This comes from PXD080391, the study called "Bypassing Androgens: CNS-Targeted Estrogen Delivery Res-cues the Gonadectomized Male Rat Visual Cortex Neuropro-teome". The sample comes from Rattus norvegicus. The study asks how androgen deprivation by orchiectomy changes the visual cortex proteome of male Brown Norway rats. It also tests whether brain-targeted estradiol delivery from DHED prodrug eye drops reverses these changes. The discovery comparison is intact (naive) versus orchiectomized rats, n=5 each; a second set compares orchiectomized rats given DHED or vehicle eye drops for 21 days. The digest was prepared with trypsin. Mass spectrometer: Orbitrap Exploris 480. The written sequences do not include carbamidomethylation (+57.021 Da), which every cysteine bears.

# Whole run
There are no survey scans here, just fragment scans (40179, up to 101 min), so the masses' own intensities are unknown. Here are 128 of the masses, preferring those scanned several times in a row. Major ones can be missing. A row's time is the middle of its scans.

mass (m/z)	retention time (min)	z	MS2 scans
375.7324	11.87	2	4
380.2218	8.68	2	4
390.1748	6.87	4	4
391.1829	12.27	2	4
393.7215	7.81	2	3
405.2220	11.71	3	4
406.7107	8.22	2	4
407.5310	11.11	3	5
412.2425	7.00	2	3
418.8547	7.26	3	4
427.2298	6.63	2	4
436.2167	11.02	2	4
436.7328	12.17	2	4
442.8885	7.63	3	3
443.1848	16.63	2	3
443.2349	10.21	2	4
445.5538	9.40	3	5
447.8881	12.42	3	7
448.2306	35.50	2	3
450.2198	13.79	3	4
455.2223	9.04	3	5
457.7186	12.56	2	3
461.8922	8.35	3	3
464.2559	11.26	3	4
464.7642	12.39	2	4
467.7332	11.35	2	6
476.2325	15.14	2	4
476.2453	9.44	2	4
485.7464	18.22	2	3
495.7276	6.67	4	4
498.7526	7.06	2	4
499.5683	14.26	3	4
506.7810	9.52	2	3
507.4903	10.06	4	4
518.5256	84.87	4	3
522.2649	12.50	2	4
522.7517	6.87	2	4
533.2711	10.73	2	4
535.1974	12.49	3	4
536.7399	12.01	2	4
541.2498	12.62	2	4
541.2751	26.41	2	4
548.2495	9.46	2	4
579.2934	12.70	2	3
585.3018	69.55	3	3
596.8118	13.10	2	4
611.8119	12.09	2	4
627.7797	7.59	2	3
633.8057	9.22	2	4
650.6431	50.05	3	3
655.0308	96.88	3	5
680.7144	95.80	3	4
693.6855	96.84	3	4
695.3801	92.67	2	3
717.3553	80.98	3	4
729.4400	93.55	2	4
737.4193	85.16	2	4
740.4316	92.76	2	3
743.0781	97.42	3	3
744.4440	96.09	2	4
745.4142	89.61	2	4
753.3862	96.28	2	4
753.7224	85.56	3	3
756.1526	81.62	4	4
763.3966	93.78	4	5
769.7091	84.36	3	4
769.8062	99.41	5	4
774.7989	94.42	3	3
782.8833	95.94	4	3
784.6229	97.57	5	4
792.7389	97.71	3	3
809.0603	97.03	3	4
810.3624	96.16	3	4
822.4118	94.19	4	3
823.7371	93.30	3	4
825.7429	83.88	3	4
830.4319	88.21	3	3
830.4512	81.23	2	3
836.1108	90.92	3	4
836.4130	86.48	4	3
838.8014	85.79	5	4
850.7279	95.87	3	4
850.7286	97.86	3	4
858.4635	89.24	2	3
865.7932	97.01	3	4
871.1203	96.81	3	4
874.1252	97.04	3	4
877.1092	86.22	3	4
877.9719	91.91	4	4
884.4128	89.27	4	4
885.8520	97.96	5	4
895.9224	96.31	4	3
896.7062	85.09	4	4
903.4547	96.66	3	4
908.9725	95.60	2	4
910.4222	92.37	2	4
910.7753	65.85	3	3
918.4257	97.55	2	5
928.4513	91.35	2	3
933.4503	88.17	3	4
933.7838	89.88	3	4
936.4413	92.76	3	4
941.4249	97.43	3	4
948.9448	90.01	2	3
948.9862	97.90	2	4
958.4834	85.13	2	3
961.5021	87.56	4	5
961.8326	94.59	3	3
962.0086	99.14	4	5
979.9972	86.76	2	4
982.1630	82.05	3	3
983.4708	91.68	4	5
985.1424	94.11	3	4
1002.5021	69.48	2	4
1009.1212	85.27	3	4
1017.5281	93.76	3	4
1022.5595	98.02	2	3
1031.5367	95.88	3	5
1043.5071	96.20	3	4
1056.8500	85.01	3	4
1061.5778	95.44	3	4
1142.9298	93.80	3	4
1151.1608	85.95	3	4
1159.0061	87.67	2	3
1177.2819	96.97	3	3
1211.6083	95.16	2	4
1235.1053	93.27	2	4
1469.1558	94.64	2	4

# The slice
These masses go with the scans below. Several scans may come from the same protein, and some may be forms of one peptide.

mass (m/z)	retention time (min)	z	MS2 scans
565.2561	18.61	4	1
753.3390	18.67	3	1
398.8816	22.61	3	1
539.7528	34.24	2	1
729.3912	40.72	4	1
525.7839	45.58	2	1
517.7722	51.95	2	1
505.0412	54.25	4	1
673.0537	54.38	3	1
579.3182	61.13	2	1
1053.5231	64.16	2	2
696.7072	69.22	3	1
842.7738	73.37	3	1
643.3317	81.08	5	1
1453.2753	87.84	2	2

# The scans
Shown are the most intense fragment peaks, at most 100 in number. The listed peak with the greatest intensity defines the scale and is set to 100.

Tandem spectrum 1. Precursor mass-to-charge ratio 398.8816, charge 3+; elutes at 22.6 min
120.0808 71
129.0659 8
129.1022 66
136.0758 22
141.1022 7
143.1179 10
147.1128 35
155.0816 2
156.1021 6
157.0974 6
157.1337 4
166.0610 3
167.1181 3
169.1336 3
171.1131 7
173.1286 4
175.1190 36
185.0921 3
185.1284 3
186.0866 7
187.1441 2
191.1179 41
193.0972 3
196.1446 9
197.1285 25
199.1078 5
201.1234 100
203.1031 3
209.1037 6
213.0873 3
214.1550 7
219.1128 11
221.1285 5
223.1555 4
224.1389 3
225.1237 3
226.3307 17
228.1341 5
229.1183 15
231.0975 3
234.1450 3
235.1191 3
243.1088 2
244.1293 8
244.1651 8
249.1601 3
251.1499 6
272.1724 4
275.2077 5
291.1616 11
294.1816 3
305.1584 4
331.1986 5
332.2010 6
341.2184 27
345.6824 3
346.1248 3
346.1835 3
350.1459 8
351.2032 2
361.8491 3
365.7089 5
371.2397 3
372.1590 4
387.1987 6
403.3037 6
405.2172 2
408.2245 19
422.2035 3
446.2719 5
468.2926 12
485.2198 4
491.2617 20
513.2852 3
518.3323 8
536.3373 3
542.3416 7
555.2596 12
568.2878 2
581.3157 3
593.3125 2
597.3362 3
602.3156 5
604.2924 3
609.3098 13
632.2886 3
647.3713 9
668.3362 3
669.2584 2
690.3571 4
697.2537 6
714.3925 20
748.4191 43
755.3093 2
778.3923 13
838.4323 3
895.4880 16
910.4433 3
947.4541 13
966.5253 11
What it could be: {"DLAFTEDKKK": "fairly high, 90%"}
Matched peaks: 147.1128 is y1 | 275.2077 is y2 | 403.3037 is y3 | 518.3323 is y4 | 647.3713 is y5 | 748.4191 is y6 | 895.4880 is y7 | 966.5253 is y8 | 229.1183 is b2 | 129.1022 is y1-H2O | 365.7089 is y6-H2O 2+ | 201.1234 is a2 | 346.1248 is internal TED | 120.0808 is immonium F

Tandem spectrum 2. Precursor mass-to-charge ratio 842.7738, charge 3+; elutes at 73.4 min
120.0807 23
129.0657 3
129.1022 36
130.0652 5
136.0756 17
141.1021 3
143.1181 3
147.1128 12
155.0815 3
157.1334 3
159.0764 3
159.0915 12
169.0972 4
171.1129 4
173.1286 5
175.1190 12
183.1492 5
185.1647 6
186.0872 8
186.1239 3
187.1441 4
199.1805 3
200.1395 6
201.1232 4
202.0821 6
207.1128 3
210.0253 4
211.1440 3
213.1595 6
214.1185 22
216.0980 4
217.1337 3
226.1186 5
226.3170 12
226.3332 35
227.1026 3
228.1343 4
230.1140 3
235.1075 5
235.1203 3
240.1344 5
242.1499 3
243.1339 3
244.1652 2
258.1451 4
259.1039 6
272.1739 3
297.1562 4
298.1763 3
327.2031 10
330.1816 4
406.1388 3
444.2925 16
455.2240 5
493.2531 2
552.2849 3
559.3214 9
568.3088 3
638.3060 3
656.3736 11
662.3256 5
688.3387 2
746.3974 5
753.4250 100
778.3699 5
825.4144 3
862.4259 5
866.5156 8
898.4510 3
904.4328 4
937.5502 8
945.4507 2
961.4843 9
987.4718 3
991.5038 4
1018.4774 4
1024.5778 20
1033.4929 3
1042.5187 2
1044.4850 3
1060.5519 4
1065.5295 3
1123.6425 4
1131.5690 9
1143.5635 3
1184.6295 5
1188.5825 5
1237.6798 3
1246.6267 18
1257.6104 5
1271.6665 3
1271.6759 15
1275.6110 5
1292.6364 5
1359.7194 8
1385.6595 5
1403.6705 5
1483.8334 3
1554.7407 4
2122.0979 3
What it could be: {"FSLYQHQGGLGSQVSALPPN(deam)GLVR": "high, 99%"}
Matched peaks: 175.1190 is y1 | 444.2925 is y4 | 559.3214 is y5 | 656.3736 is y6 | 753.4250 is y7 | 866.5156 is y8 | 937.5502 is y9 | 1024.5778 is y10 | 1123.6425 is y11 | 235.1075 is b2 | 904.4328 is b7 | 1018.4774 is b9 | 1131.5690 is b10 | 1188.5825 is b11 | 1275.6110 is b12 | 638.3060 is b12 2+ | 1403.6705 is b13 | 330.1816 is b3-H2O | 1257.6104 is b12-H2O | 1385.6595 is b13-H2O | 1033.4929 is b20-NH3 2+ | 207.1128 is a2 | 143.1181 is internal GL-CO | 159.0764 is internal SA | 171.1129 is internal GL | 173.1286 is internal SL-CO | 183.1492 is internal LP-CO | 185.1647 is internal LV-CO | 186.0872 is internal QG | 200.1395 is internal QV-CO | 201.1232 is internal SL | 211.1440 is internal LP | 213.1595 is internal LV | 216.0980 is internal SQ | 228.1343 is internal QV | 240.1344 is internal LGS-H2O | 258.1451 is internal LGS | 120.0807 is immonium F | 136.0756 is immonium Y

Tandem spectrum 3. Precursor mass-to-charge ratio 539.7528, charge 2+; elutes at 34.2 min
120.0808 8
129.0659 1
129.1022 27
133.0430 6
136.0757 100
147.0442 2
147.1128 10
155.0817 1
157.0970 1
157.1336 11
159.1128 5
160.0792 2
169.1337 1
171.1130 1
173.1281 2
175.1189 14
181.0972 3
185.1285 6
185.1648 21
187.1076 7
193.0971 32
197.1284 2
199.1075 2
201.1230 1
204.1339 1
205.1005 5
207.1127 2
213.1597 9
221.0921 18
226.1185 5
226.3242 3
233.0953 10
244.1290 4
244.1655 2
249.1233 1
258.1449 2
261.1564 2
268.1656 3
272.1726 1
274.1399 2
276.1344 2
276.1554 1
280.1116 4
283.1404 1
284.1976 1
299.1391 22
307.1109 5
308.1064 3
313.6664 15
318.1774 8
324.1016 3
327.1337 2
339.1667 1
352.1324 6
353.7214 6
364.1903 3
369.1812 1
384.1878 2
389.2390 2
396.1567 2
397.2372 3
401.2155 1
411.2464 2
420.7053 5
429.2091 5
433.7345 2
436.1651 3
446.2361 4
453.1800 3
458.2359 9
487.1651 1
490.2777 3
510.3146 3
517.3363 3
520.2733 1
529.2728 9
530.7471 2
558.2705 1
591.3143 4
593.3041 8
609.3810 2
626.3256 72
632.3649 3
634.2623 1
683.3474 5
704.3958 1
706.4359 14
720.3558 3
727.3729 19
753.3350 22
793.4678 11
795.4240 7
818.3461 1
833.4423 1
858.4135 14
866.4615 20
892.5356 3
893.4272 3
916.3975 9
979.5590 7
What it could be: {"GYMTPAGPER": "high, 99%"}
Matched peaks: 175.1189 is y1 | 401.2155 is y3 | 458.2359 is y4 | 529.2728 is y5 | 626.3256 is y6 | 313.6664 is y6 2+ | 727.3729 is y7 | 364.1903 is y7 2+ | 858.4135 is y8 | 221.0921 is b2 | 352.1324 is b3 | 453.1800 is b4 | 384.1878 is y3-NH3 | 420.7053 is y8-H2O 2+ | 193.0971 is a2 | 530.7471 is p-H2O 2+ | 129.0659 is internal AG | 155.0817 is internal GP | 171.1130 is internal TP-CO | 181.0972 is internal TP-H2O | 199.1075 is internal TP | 205.1005 is internal MT-CO | 226.1185 is internal PAG | 233.0953 is internal MT | 396.1567 is internal YMT | 136.0757 is immonium Y
Looks chimeric with: VLAYDKLEK [z=2] - 147.1128 is y1 | 213.1597 is b2 | 276.1554 is y2 | 284.1976 is b3 | 389.2390 is y3 | 517.3363 is y4 | 632.3649 is y5 | 795.4240 is y6 | 866.4615 is y7

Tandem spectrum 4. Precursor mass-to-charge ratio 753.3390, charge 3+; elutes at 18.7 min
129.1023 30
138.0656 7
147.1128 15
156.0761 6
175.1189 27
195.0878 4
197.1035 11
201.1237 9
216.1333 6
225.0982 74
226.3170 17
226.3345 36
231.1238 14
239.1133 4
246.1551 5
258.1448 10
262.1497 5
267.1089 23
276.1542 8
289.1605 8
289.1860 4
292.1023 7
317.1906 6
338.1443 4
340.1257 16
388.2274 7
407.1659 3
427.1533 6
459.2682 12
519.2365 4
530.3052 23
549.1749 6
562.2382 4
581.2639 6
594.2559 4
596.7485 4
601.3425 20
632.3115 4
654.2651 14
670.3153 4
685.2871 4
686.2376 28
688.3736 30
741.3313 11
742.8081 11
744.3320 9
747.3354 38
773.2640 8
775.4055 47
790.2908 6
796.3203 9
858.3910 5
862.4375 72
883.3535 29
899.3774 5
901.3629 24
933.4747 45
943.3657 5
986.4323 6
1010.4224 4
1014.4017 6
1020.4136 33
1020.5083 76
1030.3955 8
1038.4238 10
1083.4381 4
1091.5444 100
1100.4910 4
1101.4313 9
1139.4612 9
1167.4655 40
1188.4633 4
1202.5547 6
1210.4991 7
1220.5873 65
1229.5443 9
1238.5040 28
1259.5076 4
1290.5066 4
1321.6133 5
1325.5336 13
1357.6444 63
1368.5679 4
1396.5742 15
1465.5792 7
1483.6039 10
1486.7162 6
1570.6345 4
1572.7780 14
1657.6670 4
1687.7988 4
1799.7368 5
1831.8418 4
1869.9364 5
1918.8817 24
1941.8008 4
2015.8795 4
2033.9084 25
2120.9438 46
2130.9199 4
What it could be: {"HSDSGSDSKHEASASSSAAAAAAR": "high, 99%"}
Matched peaks: 175.1189 is y1 | 246.1551 is y2 | 317.1906 is y3 | 388.2274 is y4 | 459.2682 is y5 | 530.3052 is y6 | 601.3425 is y7 | 688.3736 is y8 | 775.4055 is y9 | 862.4375 is y10 | 933.4747 is y11 | 1020.5083 is y12 | 1091.5444 is y13 | 1220.5873 is y14 | 1357.6444 is y15 | 1572.7780 is y17 | 1687.7988 is y18 | 1831.8418 is y20 | 1918.8817 is y21 | 2033.9084 is y22 | 2120.9438 is y23 | 225.0982 is b2 | 340.1257 is b3 | 427.1533 is b4 | 686.2376 is b7 | 773.2640 is b8 | 901.3629 is b9 | 1038.4238 is b10 | 1167.4655 is b11 | 1238.5040 is b12 | 1325.5336 is b13 | 1396.5742 is b14 | 1483.6039 is b15 | 1570.6345 is b16 | 1657.6670 is b17 | 1799.7368 is b19 | 1941.8008 is b21 | 670.3153 is y15-H2O 2+ | 883.3535 is b9-H2O | 1020.4136 is b10-H2O | 654.2651 is b13-H2O 2+ | 197.1035 is a2 | 1010.4224 is a10 | 1368.5679 is a14 | 747.3354 is p-H2O 3+ | 216.1333 is internal SK | 239.1133 is internal HE-CO | 267.1089 is internal HE | 338.1443 is internal HEA

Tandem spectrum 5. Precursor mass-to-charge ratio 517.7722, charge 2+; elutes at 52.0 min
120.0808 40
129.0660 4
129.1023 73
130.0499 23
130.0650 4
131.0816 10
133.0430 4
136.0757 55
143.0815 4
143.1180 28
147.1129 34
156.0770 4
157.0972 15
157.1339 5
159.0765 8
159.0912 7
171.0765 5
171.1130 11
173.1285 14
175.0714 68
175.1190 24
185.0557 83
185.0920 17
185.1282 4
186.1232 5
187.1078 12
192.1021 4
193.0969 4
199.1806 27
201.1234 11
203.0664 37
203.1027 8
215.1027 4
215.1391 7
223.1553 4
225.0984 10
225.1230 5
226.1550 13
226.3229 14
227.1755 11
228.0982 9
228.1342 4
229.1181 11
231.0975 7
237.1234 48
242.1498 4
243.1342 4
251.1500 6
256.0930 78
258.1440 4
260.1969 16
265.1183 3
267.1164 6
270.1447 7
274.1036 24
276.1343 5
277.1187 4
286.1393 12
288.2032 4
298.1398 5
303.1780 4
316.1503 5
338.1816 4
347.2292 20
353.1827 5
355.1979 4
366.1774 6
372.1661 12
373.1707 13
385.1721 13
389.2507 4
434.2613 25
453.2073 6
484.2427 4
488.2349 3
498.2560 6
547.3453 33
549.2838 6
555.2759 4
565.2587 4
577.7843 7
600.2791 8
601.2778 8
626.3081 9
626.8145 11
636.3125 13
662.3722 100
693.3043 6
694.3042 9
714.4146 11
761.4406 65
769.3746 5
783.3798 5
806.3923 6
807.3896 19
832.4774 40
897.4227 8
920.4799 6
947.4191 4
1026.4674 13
What it could be: {"DSAVDLSSLK": "high, 99%"}
Matched peaks: 147.1129 is y1 | 260.1969 is y2 | 347.2292 is y3 | 434.2613 is y4 | 547.3453 is y5 | 662.3722 is y6 | 761.4406 is y7 | 832.4774 is y8 | 203.0664 is b2 | 274.1036 is b3 | 373.1707 is b4 | 601.2778 is b6 | 129.1023 is y1-H2O | 185.0557 is b2-H2O | 256.0930 is b3-H2O | 175.0714 is a2 | 131.0816 is internal SA-CO | 143.1180 is internal AV-CO | 159.0765 is internal SA | 171.1130 is internal AV | 173.1285 is internal LS-CO | 187.1078 is internal VD-CO | 201.1234 is internal LS | 215.1027 is internal VD | 229.1181 is internal DL | 258.1440 is internal SAV | 286.1393 is internal AVD | 298.1398 is internal DLS-H2O | 316.1503 is internal DLS

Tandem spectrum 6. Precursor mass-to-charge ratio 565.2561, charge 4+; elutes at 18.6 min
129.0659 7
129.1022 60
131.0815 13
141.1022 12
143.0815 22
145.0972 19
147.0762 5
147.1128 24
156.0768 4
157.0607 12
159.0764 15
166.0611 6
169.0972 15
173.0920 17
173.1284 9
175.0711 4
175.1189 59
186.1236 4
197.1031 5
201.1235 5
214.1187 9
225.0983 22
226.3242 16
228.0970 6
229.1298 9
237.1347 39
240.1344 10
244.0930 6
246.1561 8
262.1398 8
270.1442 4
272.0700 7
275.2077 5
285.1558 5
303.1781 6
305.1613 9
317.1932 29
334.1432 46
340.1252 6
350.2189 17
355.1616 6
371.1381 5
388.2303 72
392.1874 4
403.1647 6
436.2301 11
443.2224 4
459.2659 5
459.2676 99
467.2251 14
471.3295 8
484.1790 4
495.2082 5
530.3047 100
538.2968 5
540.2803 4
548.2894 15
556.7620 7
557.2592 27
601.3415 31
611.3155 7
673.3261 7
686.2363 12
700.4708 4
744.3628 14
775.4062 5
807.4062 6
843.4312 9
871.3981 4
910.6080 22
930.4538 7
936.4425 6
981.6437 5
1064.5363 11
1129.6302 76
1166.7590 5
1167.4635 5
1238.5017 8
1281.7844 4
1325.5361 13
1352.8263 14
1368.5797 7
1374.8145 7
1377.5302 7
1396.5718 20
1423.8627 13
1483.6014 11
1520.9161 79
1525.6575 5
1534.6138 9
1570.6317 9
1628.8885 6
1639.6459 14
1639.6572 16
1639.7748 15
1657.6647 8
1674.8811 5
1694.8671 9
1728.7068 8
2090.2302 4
The same neutral mass as scan 4, in a different charge state and at about the same time. Recurring here: that scan's y1, y2, y3, y4, y5, y6, y7 and y9.
What it could be: {"HSDSGSDSKHEASASSSAAAAAAR": "high, 99%"}
Matched peaks: 175.1189 is y1 | 246.1561 is y2 | 317.1932 is y3 | 388.2303 is y4 | 459.2676 is y5 | 530.3047 is y6 | 601.3415 is y7 | 775.4062 is y9 | 225.0983 is b2 | 340.1252 is b3 | 484.1790 is b5 | 686.2363 is b7 | 1167.4635 is b11 | 1238.5017 is b12 | 1325.5361 is b13 | 1396.5718 is b14 | 1483.6014 is b15 | 495.2082 is b15 3+ | 1570.6317 is b16 | 1657.6647 is b17 | 1728.7068 is b18 | 229.1298 is y2-NH3 | 1639.6572 is b17-H2O | 197.1031 is a2 | 1368.5797 is a14 | 214.1187 is internal AAA | 285.1558 is internal AAAA
Looks chimeric with: ATPAADGKAPLTKPVKK [z=3] - 147.1128 is y1 | 173.0920 is b2 | 270.1442 is b3 | 275.2077 is y2 | 471.3295 is y4 | 700.4708 is y6 | 910.6080 is y8 | 981.6437 is y9 | 1166.7590 is y11 | 1281.7844 is y12 | 1352.8263 is y13 | 1423.8627 is y14 | 1520.9161 is y15

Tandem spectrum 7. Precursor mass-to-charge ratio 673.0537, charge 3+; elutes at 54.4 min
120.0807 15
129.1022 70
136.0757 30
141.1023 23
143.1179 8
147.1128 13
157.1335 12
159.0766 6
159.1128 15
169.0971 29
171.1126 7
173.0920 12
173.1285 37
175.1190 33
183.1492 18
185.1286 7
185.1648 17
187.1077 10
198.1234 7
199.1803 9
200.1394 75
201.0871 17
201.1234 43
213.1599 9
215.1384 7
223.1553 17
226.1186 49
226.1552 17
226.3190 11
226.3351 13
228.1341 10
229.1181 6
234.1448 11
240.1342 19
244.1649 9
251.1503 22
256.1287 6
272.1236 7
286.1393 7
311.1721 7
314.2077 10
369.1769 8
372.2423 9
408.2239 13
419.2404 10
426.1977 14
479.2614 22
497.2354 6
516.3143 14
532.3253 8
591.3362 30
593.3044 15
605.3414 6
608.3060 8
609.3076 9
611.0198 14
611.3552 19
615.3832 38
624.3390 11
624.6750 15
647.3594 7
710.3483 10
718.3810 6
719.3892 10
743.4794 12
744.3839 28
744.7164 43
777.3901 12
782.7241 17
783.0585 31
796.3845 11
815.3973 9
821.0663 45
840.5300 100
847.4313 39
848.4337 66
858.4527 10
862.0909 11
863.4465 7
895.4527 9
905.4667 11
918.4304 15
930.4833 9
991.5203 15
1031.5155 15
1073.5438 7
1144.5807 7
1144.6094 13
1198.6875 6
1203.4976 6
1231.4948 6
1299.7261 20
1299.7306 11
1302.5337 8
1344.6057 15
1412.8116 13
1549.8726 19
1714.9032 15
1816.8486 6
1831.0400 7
What it could be: {"VSPAIHITAATDPKVEIVR": "high, 99%"}
Matched peaks: 175.1190 is y1 | 516.3143 is y4 | 615.3832 is y5 | 743.4794 is y6 | 372.2423 is y6 2+ | 840.5300 is y7 | 1198.6875 is y11 | 1299.7261 is y12 | 1412.8116 is y13 | 1549.8726 is y14 | 1831.0400 is y17 | 611.0198 is y17 3+ | 187.1077 is b2 | 605.3414 is b6 | 591.3362 is y11-NH3 2+ | 169.0971 is b2-H2O | 159.1128 is a2 | 256.1287 is internal SPA | 419.2404 is internal PAIH | 532.3253 is internal PAIHI | 611.3552 is y17 3+ iso1

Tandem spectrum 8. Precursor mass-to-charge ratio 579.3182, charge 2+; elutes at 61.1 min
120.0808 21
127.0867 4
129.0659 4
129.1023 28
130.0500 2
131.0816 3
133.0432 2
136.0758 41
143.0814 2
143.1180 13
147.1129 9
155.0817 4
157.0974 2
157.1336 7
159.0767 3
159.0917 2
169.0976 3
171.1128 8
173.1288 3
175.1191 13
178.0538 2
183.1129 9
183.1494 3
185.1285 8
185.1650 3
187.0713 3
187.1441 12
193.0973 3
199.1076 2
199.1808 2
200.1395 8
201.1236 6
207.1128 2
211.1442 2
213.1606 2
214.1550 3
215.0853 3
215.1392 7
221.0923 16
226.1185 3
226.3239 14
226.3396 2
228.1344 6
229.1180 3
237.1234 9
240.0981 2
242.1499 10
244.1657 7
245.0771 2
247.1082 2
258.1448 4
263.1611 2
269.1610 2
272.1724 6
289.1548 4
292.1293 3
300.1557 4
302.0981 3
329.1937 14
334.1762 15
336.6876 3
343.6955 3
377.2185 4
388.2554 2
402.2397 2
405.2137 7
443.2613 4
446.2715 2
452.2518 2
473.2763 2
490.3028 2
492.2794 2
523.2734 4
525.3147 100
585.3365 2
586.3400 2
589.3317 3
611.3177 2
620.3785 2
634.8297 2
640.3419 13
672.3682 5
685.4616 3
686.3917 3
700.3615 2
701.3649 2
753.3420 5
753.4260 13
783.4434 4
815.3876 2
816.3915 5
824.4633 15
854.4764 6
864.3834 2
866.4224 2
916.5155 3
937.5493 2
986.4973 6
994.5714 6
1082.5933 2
What it could be: {"YGLALDPVPGR": "high, 99%"}
Matched peaks: 175.1191 is y1 | 329.1937 is y3 | 525.3147 is y5 | 263.1611 is y5 2+ | 640.3419 is y6 | 753.4260 is y7 | 377.2185 is y7 2+ | 824.4633 is y8 | 937.5493 is y9 | 994.5714 is y10 | 221.0923 is b2 | 334.1762 is b3 | 405.2137 is b4 | 193.0973 is a2 | 127.0867 is internal PG-CO | 143.1180 is internal GL-CO | 155.0817 is internal PG | 157.1336 is internal LA-CO | 171.1128 is internal GL | 185.1285 is internal LA | 201.1236 is internal LD-CO | 229.1180 is internal LD | 242.1499 is internal GLA | 300.1557 is internal ALD | 136.0758 is immonium Y

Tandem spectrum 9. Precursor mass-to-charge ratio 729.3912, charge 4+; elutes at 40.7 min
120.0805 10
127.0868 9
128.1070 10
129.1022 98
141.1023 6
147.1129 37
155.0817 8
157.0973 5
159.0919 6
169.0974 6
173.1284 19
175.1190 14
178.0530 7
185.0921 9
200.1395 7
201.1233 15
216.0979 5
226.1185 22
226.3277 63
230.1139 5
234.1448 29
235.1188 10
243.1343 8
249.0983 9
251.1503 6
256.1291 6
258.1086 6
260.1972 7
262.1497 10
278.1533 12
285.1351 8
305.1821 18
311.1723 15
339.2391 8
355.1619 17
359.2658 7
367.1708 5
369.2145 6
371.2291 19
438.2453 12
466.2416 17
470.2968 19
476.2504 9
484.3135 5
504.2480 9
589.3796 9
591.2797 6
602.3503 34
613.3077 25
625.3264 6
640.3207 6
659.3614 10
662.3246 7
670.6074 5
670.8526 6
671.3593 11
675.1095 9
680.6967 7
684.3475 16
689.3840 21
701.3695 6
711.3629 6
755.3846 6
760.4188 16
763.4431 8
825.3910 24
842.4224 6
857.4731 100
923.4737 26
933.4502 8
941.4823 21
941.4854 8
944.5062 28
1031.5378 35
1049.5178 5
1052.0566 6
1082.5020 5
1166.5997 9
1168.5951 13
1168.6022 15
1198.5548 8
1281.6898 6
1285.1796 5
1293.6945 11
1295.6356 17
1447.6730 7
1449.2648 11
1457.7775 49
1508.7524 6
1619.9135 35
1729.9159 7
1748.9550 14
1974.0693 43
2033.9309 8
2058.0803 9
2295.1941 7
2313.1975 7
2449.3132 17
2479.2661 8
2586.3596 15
What it could be: {"VTQHFAKEPQEPLKLHSSPASPSLASK": "high, 99%"}
Matched peaks: 147.1129 is y1 | 234.1448 is y2 | 305.1821 is y3 | 602.3503 is y6 | 689.3840 is y7 | 760.4188 is y8 | 857.4731 is y9 | 944.5062 is y10 | 1031.5378 is y11 | 1168.5951 is y12 | 1281.6898 is y13 | 1619.9135 is y16 | 1748.9550 is y17 | 1974.0693 is y19 | 1052.0566 is y20 2+ | 2449.3132 is y23 | 2586.3596 is y24 | 1293.6945 is y24 2+ | 201.1233 is b2 | 466.2416 is b4 | 613.3077 is b5 | 684.3475 is b6 | 941.4854 is b8 | 1166.5997 is b10 | 1295.6356 is b11 | 2058.0803 is b18 | 2313.1975 is b21 | 129.1022 is y1-H2O | 1285.1796 is y24-NH3 2+ | 311.1723 is b3-H2O | 1729.9159 is b15-NH3 | 2295.1941 is b21-H2O | 2479.2661 is b23-H2O | 173.1284 is a2 | 438.2453 is a4 | 1457.7775 is p 2+ | 141.1023 is internal PA-CO | 157.0973 is internal SP-CO | 169.0974 is internal PA | 185.0921 is internal SP | 200.1395 is internal AK | 226.1185 is internal PQ | 230.1139 is internal TQ | 251.1503 is internal LH | 256.1291 is internal SPA | 258.1086 is internal QE | 285.1351 is internal HF | 339.2391 is internal PLK | 355.1619 is internal EPQ | 367.1708 is internal TQH | 369.2145 is internal PSLA | 476.2504 is internal FAKE | 589.3796 is internal PLKLH | 120.0805 is immonium F

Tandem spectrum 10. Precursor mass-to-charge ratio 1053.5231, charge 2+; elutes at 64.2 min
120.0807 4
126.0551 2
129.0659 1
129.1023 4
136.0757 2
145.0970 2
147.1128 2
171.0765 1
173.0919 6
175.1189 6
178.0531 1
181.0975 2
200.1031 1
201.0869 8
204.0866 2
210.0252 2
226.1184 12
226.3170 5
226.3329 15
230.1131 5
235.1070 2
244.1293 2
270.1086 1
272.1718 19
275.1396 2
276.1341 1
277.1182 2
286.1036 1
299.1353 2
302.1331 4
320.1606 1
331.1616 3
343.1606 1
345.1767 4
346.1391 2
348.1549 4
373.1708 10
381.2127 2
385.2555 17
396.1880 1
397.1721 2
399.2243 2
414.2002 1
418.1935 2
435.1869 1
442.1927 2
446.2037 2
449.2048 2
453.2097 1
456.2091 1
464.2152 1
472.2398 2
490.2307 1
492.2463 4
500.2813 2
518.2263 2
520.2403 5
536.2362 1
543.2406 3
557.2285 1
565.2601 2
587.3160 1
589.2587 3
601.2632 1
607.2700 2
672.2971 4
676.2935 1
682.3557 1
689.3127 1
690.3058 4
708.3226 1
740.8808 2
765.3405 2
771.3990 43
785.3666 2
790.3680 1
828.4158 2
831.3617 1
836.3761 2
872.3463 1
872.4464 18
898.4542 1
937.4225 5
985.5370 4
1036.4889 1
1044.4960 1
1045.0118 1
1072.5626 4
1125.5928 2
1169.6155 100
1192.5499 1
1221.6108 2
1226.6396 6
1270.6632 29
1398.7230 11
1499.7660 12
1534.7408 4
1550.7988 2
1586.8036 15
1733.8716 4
What it could be: {"ATAEFSTQTPSLTPSSDIPR": "high, 99%"}
Matched peaks: 175.1189 is y1 | 272.1718 is y2 | 385.2555 is y3 | 500.2813 is y4 | 587.3160 is y5 | 771.3990 is y7 | 872.4464 is y8 | 985.5370 is y9 | 1072.5626 is y10 | 1169.6155 is y11 | 1270.6632 is y12 | 1398.7230 is y13 | 1499.7660 is y14 | 1586.8036 is y15 | 1733.8716 is y16 | 173.0919 is b2 | 244.1293 is b3 | 373.1708 is b4 | 520.2403 is b5 | 607.2700 is b6 | 708.3226 is b7 | 836.3761 is b8 | 937.4225 is b9 | 226.1184 is b3-H2O | 589.2587 is b6-H2O | 690.3058 is b7-H2O | 145.0970 is a2 | 345.1767 is a4 | 492.2463 is a5 | 1045.0118 is p-NH3 2+ | 201.0869 is internal AE | 230.1131 is internal TQ | 235.1070 is internal FS | 277.1182 is internal EF | 302.1331 is internal TAE | 331.1616 is internal TQT | 348.1549 is internal AEF | 399.2243 is internal TPSL | 414.2002 is internal QTPS | 418.1935 is internal STQT | 435.1869 is internal AEFS | 449.2048 is internal TAEF | 464.2152 is internal FSTQ | 120.0807 is immonium F

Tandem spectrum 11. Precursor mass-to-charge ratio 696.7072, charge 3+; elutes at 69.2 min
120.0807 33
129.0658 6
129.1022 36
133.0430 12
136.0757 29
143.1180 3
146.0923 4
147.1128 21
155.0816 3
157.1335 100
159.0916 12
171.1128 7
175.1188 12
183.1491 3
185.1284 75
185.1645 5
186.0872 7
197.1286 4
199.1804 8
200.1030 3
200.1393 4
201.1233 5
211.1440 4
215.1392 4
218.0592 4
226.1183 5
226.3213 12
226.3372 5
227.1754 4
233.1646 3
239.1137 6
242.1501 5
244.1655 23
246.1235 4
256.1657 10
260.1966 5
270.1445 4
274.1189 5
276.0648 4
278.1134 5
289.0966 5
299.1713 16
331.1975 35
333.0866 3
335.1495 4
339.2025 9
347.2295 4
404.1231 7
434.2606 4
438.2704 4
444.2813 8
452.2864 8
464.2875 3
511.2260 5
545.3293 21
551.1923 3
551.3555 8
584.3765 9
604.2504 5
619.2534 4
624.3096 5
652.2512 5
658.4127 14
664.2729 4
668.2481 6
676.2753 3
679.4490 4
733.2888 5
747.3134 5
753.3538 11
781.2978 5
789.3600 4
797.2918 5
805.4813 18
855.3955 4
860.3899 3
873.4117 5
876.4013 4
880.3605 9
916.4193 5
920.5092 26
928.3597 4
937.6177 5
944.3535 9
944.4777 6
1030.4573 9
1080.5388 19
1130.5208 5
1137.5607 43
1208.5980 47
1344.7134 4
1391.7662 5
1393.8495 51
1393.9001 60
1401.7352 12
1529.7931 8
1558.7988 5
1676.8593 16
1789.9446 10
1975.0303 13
Compared with scan 5, this peptide measures about 1053.57 Da heavier. Recurring here: that scan's y1, y2, y3 and y4.
What it could be: {"IGQLFQGPGRDSAVDLSSLK": "fairly high, 90%"}
Matched peaks: 147.1128 is y1 | 260.1966 is y2 | 347.2295 is y3 | 434.2606 is y4 | 1344.7134 is y13 | 1401.7352 is y14 | 1529.7931 is y15 | 1676.8593 is y16 | 1789.9446 is y17 | 1975.0303 is y19 | 171.1128 is b2 | 299.1713 is b3 | 129.1022 is y1-H2O | 143.1180 is a2 | 120.0807 is immonium F
Looks chimeric with: THNSALEYNIFEGM(ox)ECR [z=3] - 175.1188 is y1 | 239.1137 is b2 | 335.1495 is y2 | 511.2260 is b5 | 624.3096 is b6 | 668.2481 is y5 | 753.3538 is b7 | 797.2918 is y6 | 916.4193 is b8 | 944.3535 is y7 | 1030.4573 is b9

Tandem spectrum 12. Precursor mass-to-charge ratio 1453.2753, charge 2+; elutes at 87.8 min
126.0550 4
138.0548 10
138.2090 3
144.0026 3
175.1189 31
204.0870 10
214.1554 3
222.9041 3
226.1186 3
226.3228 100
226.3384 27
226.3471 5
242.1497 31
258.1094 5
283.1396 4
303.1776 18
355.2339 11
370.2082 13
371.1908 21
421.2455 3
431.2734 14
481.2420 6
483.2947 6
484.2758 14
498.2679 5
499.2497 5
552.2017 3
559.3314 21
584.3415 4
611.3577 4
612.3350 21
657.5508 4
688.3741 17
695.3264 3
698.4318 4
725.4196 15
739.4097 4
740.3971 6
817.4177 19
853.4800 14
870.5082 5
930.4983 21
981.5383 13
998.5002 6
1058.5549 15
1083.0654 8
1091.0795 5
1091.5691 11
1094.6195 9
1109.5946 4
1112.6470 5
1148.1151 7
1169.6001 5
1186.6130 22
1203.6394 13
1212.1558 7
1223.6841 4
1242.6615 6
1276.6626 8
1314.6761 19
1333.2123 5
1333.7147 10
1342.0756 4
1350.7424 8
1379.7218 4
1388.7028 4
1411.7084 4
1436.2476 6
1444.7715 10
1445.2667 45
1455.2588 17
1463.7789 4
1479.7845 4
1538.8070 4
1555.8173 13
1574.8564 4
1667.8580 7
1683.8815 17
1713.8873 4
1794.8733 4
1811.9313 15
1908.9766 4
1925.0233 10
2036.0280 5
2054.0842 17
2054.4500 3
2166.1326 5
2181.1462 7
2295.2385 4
What it could be: {"LQLEQIQQLQQQLQQQLEEQKQR": "high, 99%"}
Matched peaks: 175.1189 is y1 | 303.1776 is y2 | 431.2734 is y3 | 559.3314 is y4 | 688.3741 is y5 | 817.4177 is y6 | 930.4983 is y7 | 1058.5549 is y8 | 1186.6130 is y9 | 1314.6761 is y10 | 1555.8173 is y12 | 1683.8815 is y13 | 1811.9313 is y14 | 1925.0233 is y15 | 2181.1462 is y17 | 1091.0795 is y17 2+ | 242.1497 is b2 | 355.2339 is b3 | 484.2758 is b4 | 612.3350 is b5 | 725.4196 is b6 | 853.4800 is b7 | 981.5383 is b8 | 1094.6195 is b9 | 1350.7424 is b11 | 1169.6001 is y9-NH3 | 1538.8070 is y12-NH3 | 1333.7147 is b11-NH3 | 1574.8564 is b13-NH3 | 214.1554 is a2 | 584.3415 is a5 | 1444.7715 is p-NH3 2+ | 258.1094 is internal EQ | 370.2082 is internal QIQ | 371.1908 is internal QLE | 483.2947 is internal IQQL | 498.2679 is internal QIQQ | 499.2497 is internal QLEQ

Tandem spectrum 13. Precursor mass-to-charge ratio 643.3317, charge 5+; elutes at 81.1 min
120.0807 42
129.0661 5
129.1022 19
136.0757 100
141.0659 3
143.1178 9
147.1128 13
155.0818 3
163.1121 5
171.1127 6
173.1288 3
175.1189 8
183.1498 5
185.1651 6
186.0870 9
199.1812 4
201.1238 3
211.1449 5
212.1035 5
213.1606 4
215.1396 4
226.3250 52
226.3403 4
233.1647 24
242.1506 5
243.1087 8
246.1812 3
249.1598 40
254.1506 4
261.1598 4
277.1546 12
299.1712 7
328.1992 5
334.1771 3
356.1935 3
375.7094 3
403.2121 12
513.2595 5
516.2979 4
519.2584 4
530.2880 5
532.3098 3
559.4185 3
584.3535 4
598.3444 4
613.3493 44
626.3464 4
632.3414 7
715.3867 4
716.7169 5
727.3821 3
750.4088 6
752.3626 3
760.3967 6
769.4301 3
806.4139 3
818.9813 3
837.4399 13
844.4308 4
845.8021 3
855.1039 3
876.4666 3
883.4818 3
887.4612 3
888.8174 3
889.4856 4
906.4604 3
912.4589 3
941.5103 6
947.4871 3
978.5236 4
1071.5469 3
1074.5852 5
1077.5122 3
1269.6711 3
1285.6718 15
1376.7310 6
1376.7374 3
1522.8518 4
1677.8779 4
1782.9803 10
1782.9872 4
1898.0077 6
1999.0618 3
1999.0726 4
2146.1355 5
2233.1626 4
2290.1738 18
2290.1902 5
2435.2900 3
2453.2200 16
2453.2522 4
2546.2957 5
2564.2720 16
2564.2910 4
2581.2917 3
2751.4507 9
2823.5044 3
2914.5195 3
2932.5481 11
What it could be: {"YLGQGLQYGSFTDLRHPTDLLSHPLPMR": "high, 99%"}
Matched peaks: 175.1189 is y1 | 403.2121 is y3 | 516.2979 is y4 | 613.3493 is y5 | 750.4088 is y6 | 375.7094 is y6 2+ | 837.4399 is y7 | 532.3098 is y9 2+ | 1376.7374 is y12 | 1782.9803 is y15 | 1898.0077 is y16 | 1999.0618 is y17 | 2146.1355 is y18 | 2233.1626 is y19 | 2290.1738 is y20 | 2453.2522 is y21 | 2581.2917 is y22 | 277.1546 is b2 | 334.1771 is b3 | 519.2584 is b5 | 632.3414 is b6 | 760.3967 is b7 | 883.4818 is y15-NH3 2+ | 2564.2720 is y22-NH3 | 249.1598 is a2 | 1071.5469 is p 3+ | 143.1178 is internal LG-CO | 171.1127 is internal LG | 173.1288 is internal LS-CO | 183.1498 is internal PL-CO | 186.0870 is internal GQ | 201.1238 is internal LS | 211.1449 is internal PL | 242.1506 is internal LQ | 243.1087 is internal GQG | 299.1712 is internal LGQ | 356.1935 is internal LGQG | 120.0807 is immonium F | 136.0757 is immonium Y

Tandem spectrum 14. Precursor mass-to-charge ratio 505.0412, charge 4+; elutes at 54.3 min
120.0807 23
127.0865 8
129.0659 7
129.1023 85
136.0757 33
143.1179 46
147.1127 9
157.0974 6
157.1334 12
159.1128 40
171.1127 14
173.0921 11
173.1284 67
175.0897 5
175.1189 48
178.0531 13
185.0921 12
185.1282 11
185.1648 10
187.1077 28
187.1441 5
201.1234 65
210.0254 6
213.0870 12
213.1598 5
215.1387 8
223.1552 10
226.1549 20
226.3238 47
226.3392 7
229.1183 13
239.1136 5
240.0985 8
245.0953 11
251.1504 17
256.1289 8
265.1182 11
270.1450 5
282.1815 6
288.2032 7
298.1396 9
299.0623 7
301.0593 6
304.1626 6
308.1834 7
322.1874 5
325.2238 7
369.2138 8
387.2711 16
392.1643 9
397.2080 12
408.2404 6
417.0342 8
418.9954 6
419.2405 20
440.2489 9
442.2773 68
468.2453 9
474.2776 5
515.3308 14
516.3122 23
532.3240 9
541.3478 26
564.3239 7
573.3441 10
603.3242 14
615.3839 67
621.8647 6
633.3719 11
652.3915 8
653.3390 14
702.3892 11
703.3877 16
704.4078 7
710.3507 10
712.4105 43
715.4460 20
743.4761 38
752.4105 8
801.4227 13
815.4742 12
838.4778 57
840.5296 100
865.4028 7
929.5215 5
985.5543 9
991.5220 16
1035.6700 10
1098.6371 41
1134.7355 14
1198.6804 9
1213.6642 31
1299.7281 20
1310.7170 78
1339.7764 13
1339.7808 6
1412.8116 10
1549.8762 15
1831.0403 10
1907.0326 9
The same neutral mass as scan 7, at another charge and at about the same time. Recurring here: scan 7's y5, y6, y7, y11, y12, y13, y14 and y17.
What it could be: {"VSPAIHITAATDPKVEIVR": "high, 99%"}
Matched peaks: 175.1189 is y1 | 387.2711 is y3 | 516.3122 is y4 | 615.3839 is y5 | 743.4761 is y6 | 840.5296 is y7 | 564.3239 is y10 2+ | 1198.6804 is y11 | 1299.7281 is y12 | 1412.8116 is y13 | 1549.8762 is y14 | 1831.0403 is y17 | 187.1077 is b2 | 159.1128 is a2 | 256.1289 is internal SPA | 282.1815 is internal PAI | 322.1874 is internal AIH | 325.2238 is internal PKV | 369.2138 is internal SPAI | 419.2405 is internal PAIH | 440.2489 is internal DPKV | 532.3240 is internal PAIHI | 633.3719 is internal PAIHIT
Looks chimeric with: SLPDLGLRQENIR [z=3] - 201.1234 is b2 | 288.2032 is y2 | 985.5543 is y8 | 1098.6371 is y9 | 1213.6642 is y10 | 1310.7170 is y11

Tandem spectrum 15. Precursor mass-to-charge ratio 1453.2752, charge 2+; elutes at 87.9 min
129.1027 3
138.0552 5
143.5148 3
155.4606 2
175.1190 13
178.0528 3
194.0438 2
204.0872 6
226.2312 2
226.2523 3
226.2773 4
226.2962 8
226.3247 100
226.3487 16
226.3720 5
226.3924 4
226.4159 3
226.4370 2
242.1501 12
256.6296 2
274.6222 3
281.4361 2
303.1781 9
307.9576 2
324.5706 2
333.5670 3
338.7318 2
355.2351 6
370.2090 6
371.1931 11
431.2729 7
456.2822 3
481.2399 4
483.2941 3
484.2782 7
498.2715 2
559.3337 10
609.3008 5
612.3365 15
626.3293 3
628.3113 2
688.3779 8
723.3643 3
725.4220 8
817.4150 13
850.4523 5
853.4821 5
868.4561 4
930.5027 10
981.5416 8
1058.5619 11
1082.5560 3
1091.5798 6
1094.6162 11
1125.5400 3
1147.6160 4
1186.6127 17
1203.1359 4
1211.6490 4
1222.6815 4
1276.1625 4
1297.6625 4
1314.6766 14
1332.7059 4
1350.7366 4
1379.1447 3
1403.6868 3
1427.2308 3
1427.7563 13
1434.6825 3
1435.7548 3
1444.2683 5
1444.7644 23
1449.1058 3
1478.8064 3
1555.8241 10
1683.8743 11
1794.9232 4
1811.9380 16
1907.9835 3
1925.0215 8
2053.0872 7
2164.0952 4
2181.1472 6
The same precursor as scan 12 and at about the same time. The peaks in common include that scan's y8, y9, y10, y12, y13, y14, y15 and y17.
What it could be: {"LQLEQIQQLQQQLQQQLEEQKQR": "high, 99%"}
Matched peaks: 175.1190 is y1 | 303.1781 is y2 | 431.2729 is y3 | 559.3337 is y4 | 688.3779 is y5 | 817.4150 is y6 | 930.5027 is y7 | 1058.5619 is y8 | 1186.6127 is y9 | 1314.6766 is y10 | 1427.7563 is y11 | 1555.8241 is y12 | 1683.8743 is y13 | 1811.9380 is y14 | 1925.0215 is y15 | 2053.0872 is y16 | 2181.1472 is y17 | 1147.6160 is y18 2+ | 1211.6490 is y19 2+ | 1276.1625 is y20 2+ | 1332.7059 is y21 2+ | 242.1501 is b2 | 355.2351 is b3 | 484.2782 is b4 | 612.3365 is b5 | 725.4220 is b6 | 853.4821 is b7 | 981.5416 is b8 | 1094.6162 is b9 | 1222.6815 is b10 | 1350.7366 is b11 | 1478.8064 is b12 | 1297.6625 is y10-NH3 | 1794.9232 is y14-NH3 | 1907.9835 is y15-NH3 | 2164.0952 is y17-NH3 | 1082.5560 is y17-NH3 2+ | 1203.1359 is y19-NH3 2+ | 456.2822 is a4 | 1444.2683 is p-H2O 2+ | 1444.7644 is p-NH3 2+ | 370.2090 is internal QIQ | 371.1931 is internal QLE | 483.2941 is internal IQQL | 498.2715 is internal QIQQ

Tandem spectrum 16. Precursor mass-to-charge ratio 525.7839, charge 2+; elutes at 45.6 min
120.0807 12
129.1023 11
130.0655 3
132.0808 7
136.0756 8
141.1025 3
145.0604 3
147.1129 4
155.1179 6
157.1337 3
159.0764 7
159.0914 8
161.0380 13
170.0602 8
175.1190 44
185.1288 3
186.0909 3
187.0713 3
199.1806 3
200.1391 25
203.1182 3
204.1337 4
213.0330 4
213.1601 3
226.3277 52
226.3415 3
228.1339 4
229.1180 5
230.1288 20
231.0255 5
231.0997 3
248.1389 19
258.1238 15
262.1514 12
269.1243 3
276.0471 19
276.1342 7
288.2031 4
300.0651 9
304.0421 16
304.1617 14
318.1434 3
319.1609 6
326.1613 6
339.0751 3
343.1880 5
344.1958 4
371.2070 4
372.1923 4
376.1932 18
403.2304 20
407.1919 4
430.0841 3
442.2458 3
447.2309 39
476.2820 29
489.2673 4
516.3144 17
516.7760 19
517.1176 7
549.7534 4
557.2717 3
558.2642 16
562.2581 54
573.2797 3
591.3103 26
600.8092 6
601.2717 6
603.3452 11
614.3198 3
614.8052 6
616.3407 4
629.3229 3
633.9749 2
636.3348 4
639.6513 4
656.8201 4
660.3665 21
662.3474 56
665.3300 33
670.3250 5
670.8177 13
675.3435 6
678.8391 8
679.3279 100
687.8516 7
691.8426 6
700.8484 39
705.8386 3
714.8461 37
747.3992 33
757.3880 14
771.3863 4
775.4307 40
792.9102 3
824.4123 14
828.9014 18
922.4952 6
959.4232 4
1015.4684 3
What it could be: {"QFIADSTLR": "high, 99%"}
Matched peaks: 175.1190 is y1 | 288.2031 is y2 | 476.2820 is y4 | 591.3103 is y5 | 662.3474 is y6 | 775.4307 is y7 | 922.4952 is y8 | 276.1342 is b2 | 230.1288 is y4-NH3 2+ | 258.1238 is b2-H2O | 371.2070 is b3-H2O | 372.1923 is b3-NH3 | 442.2458 is b4-H2O | 557.2717 is b5-H2O | 248.1389 is a2 | 516.7760 is p-H2O 2+ | 120.0807 is immonium F
Looks chimeric with: WREEQTERLEALDANSR [z=4] - 262.1514 is y2 | 343.1880 is b2 | 376.1932 is y3 | 447.2309 is y4 | 562.2581 is y5 | 601.2717 is b4 | 675.3435 is y6 | 959.4232 is b7

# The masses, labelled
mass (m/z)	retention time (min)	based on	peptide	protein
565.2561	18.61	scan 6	HSDSGSDSKHEASASSSAAAAAAR	Bsn
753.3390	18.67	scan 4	HSDSGSDSKHEASASSSAAAAAAR	Bsn
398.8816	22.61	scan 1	DLAFTEDKKK	Bsn
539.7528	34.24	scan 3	GYMTPAGPER	Bsn
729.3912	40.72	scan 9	VTQHFAKEPQEPLKLHSSPASPSLASK	Bsn
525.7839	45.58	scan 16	QFIADSTLR	Bsn
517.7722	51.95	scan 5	DSAVDLSSLK	Bsn
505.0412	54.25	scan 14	VSPAIHITAATDPKVEIVR	Bsn
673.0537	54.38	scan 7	VSPAIHITAATDPKVEIVR	Bsn
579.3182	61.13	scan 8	YGLALDPVPGR	Bsn
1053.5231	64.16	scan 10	ATAEFSTQTPSLTPSSDIPR	Bsn
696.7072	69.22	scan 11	IGQLFQGPGRDSAVDLSSLK	Bsn
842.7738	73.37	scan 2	FSLYQHQGGLGSQVSALPPN(deam)GLVR	Bsn
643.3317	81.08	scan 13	YLGQGLQYGSFTDLRHPTDLLSHPLPMR	Bsn
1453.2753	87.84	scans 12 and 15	LQLEQIQQLQQQLQQQLEEQKQR	Bsn

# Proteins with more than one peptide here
- Scans 1, 2, 3, 4, 5, 6, 7, 8, 9, 10, 11, 12, 13, 14, 15 and 16: 13 peptides of Protein bassoon (Bsn, O88778). These scans cover residues 1273-1282, 1338-1364, 1392-1401, 1493-1512, 1687-1697, 1994-2013, 2025-2052, 2444-2466, 2630-2653, 2678-2696, 2821-2829 and 2862-2885 of its 3938 residues.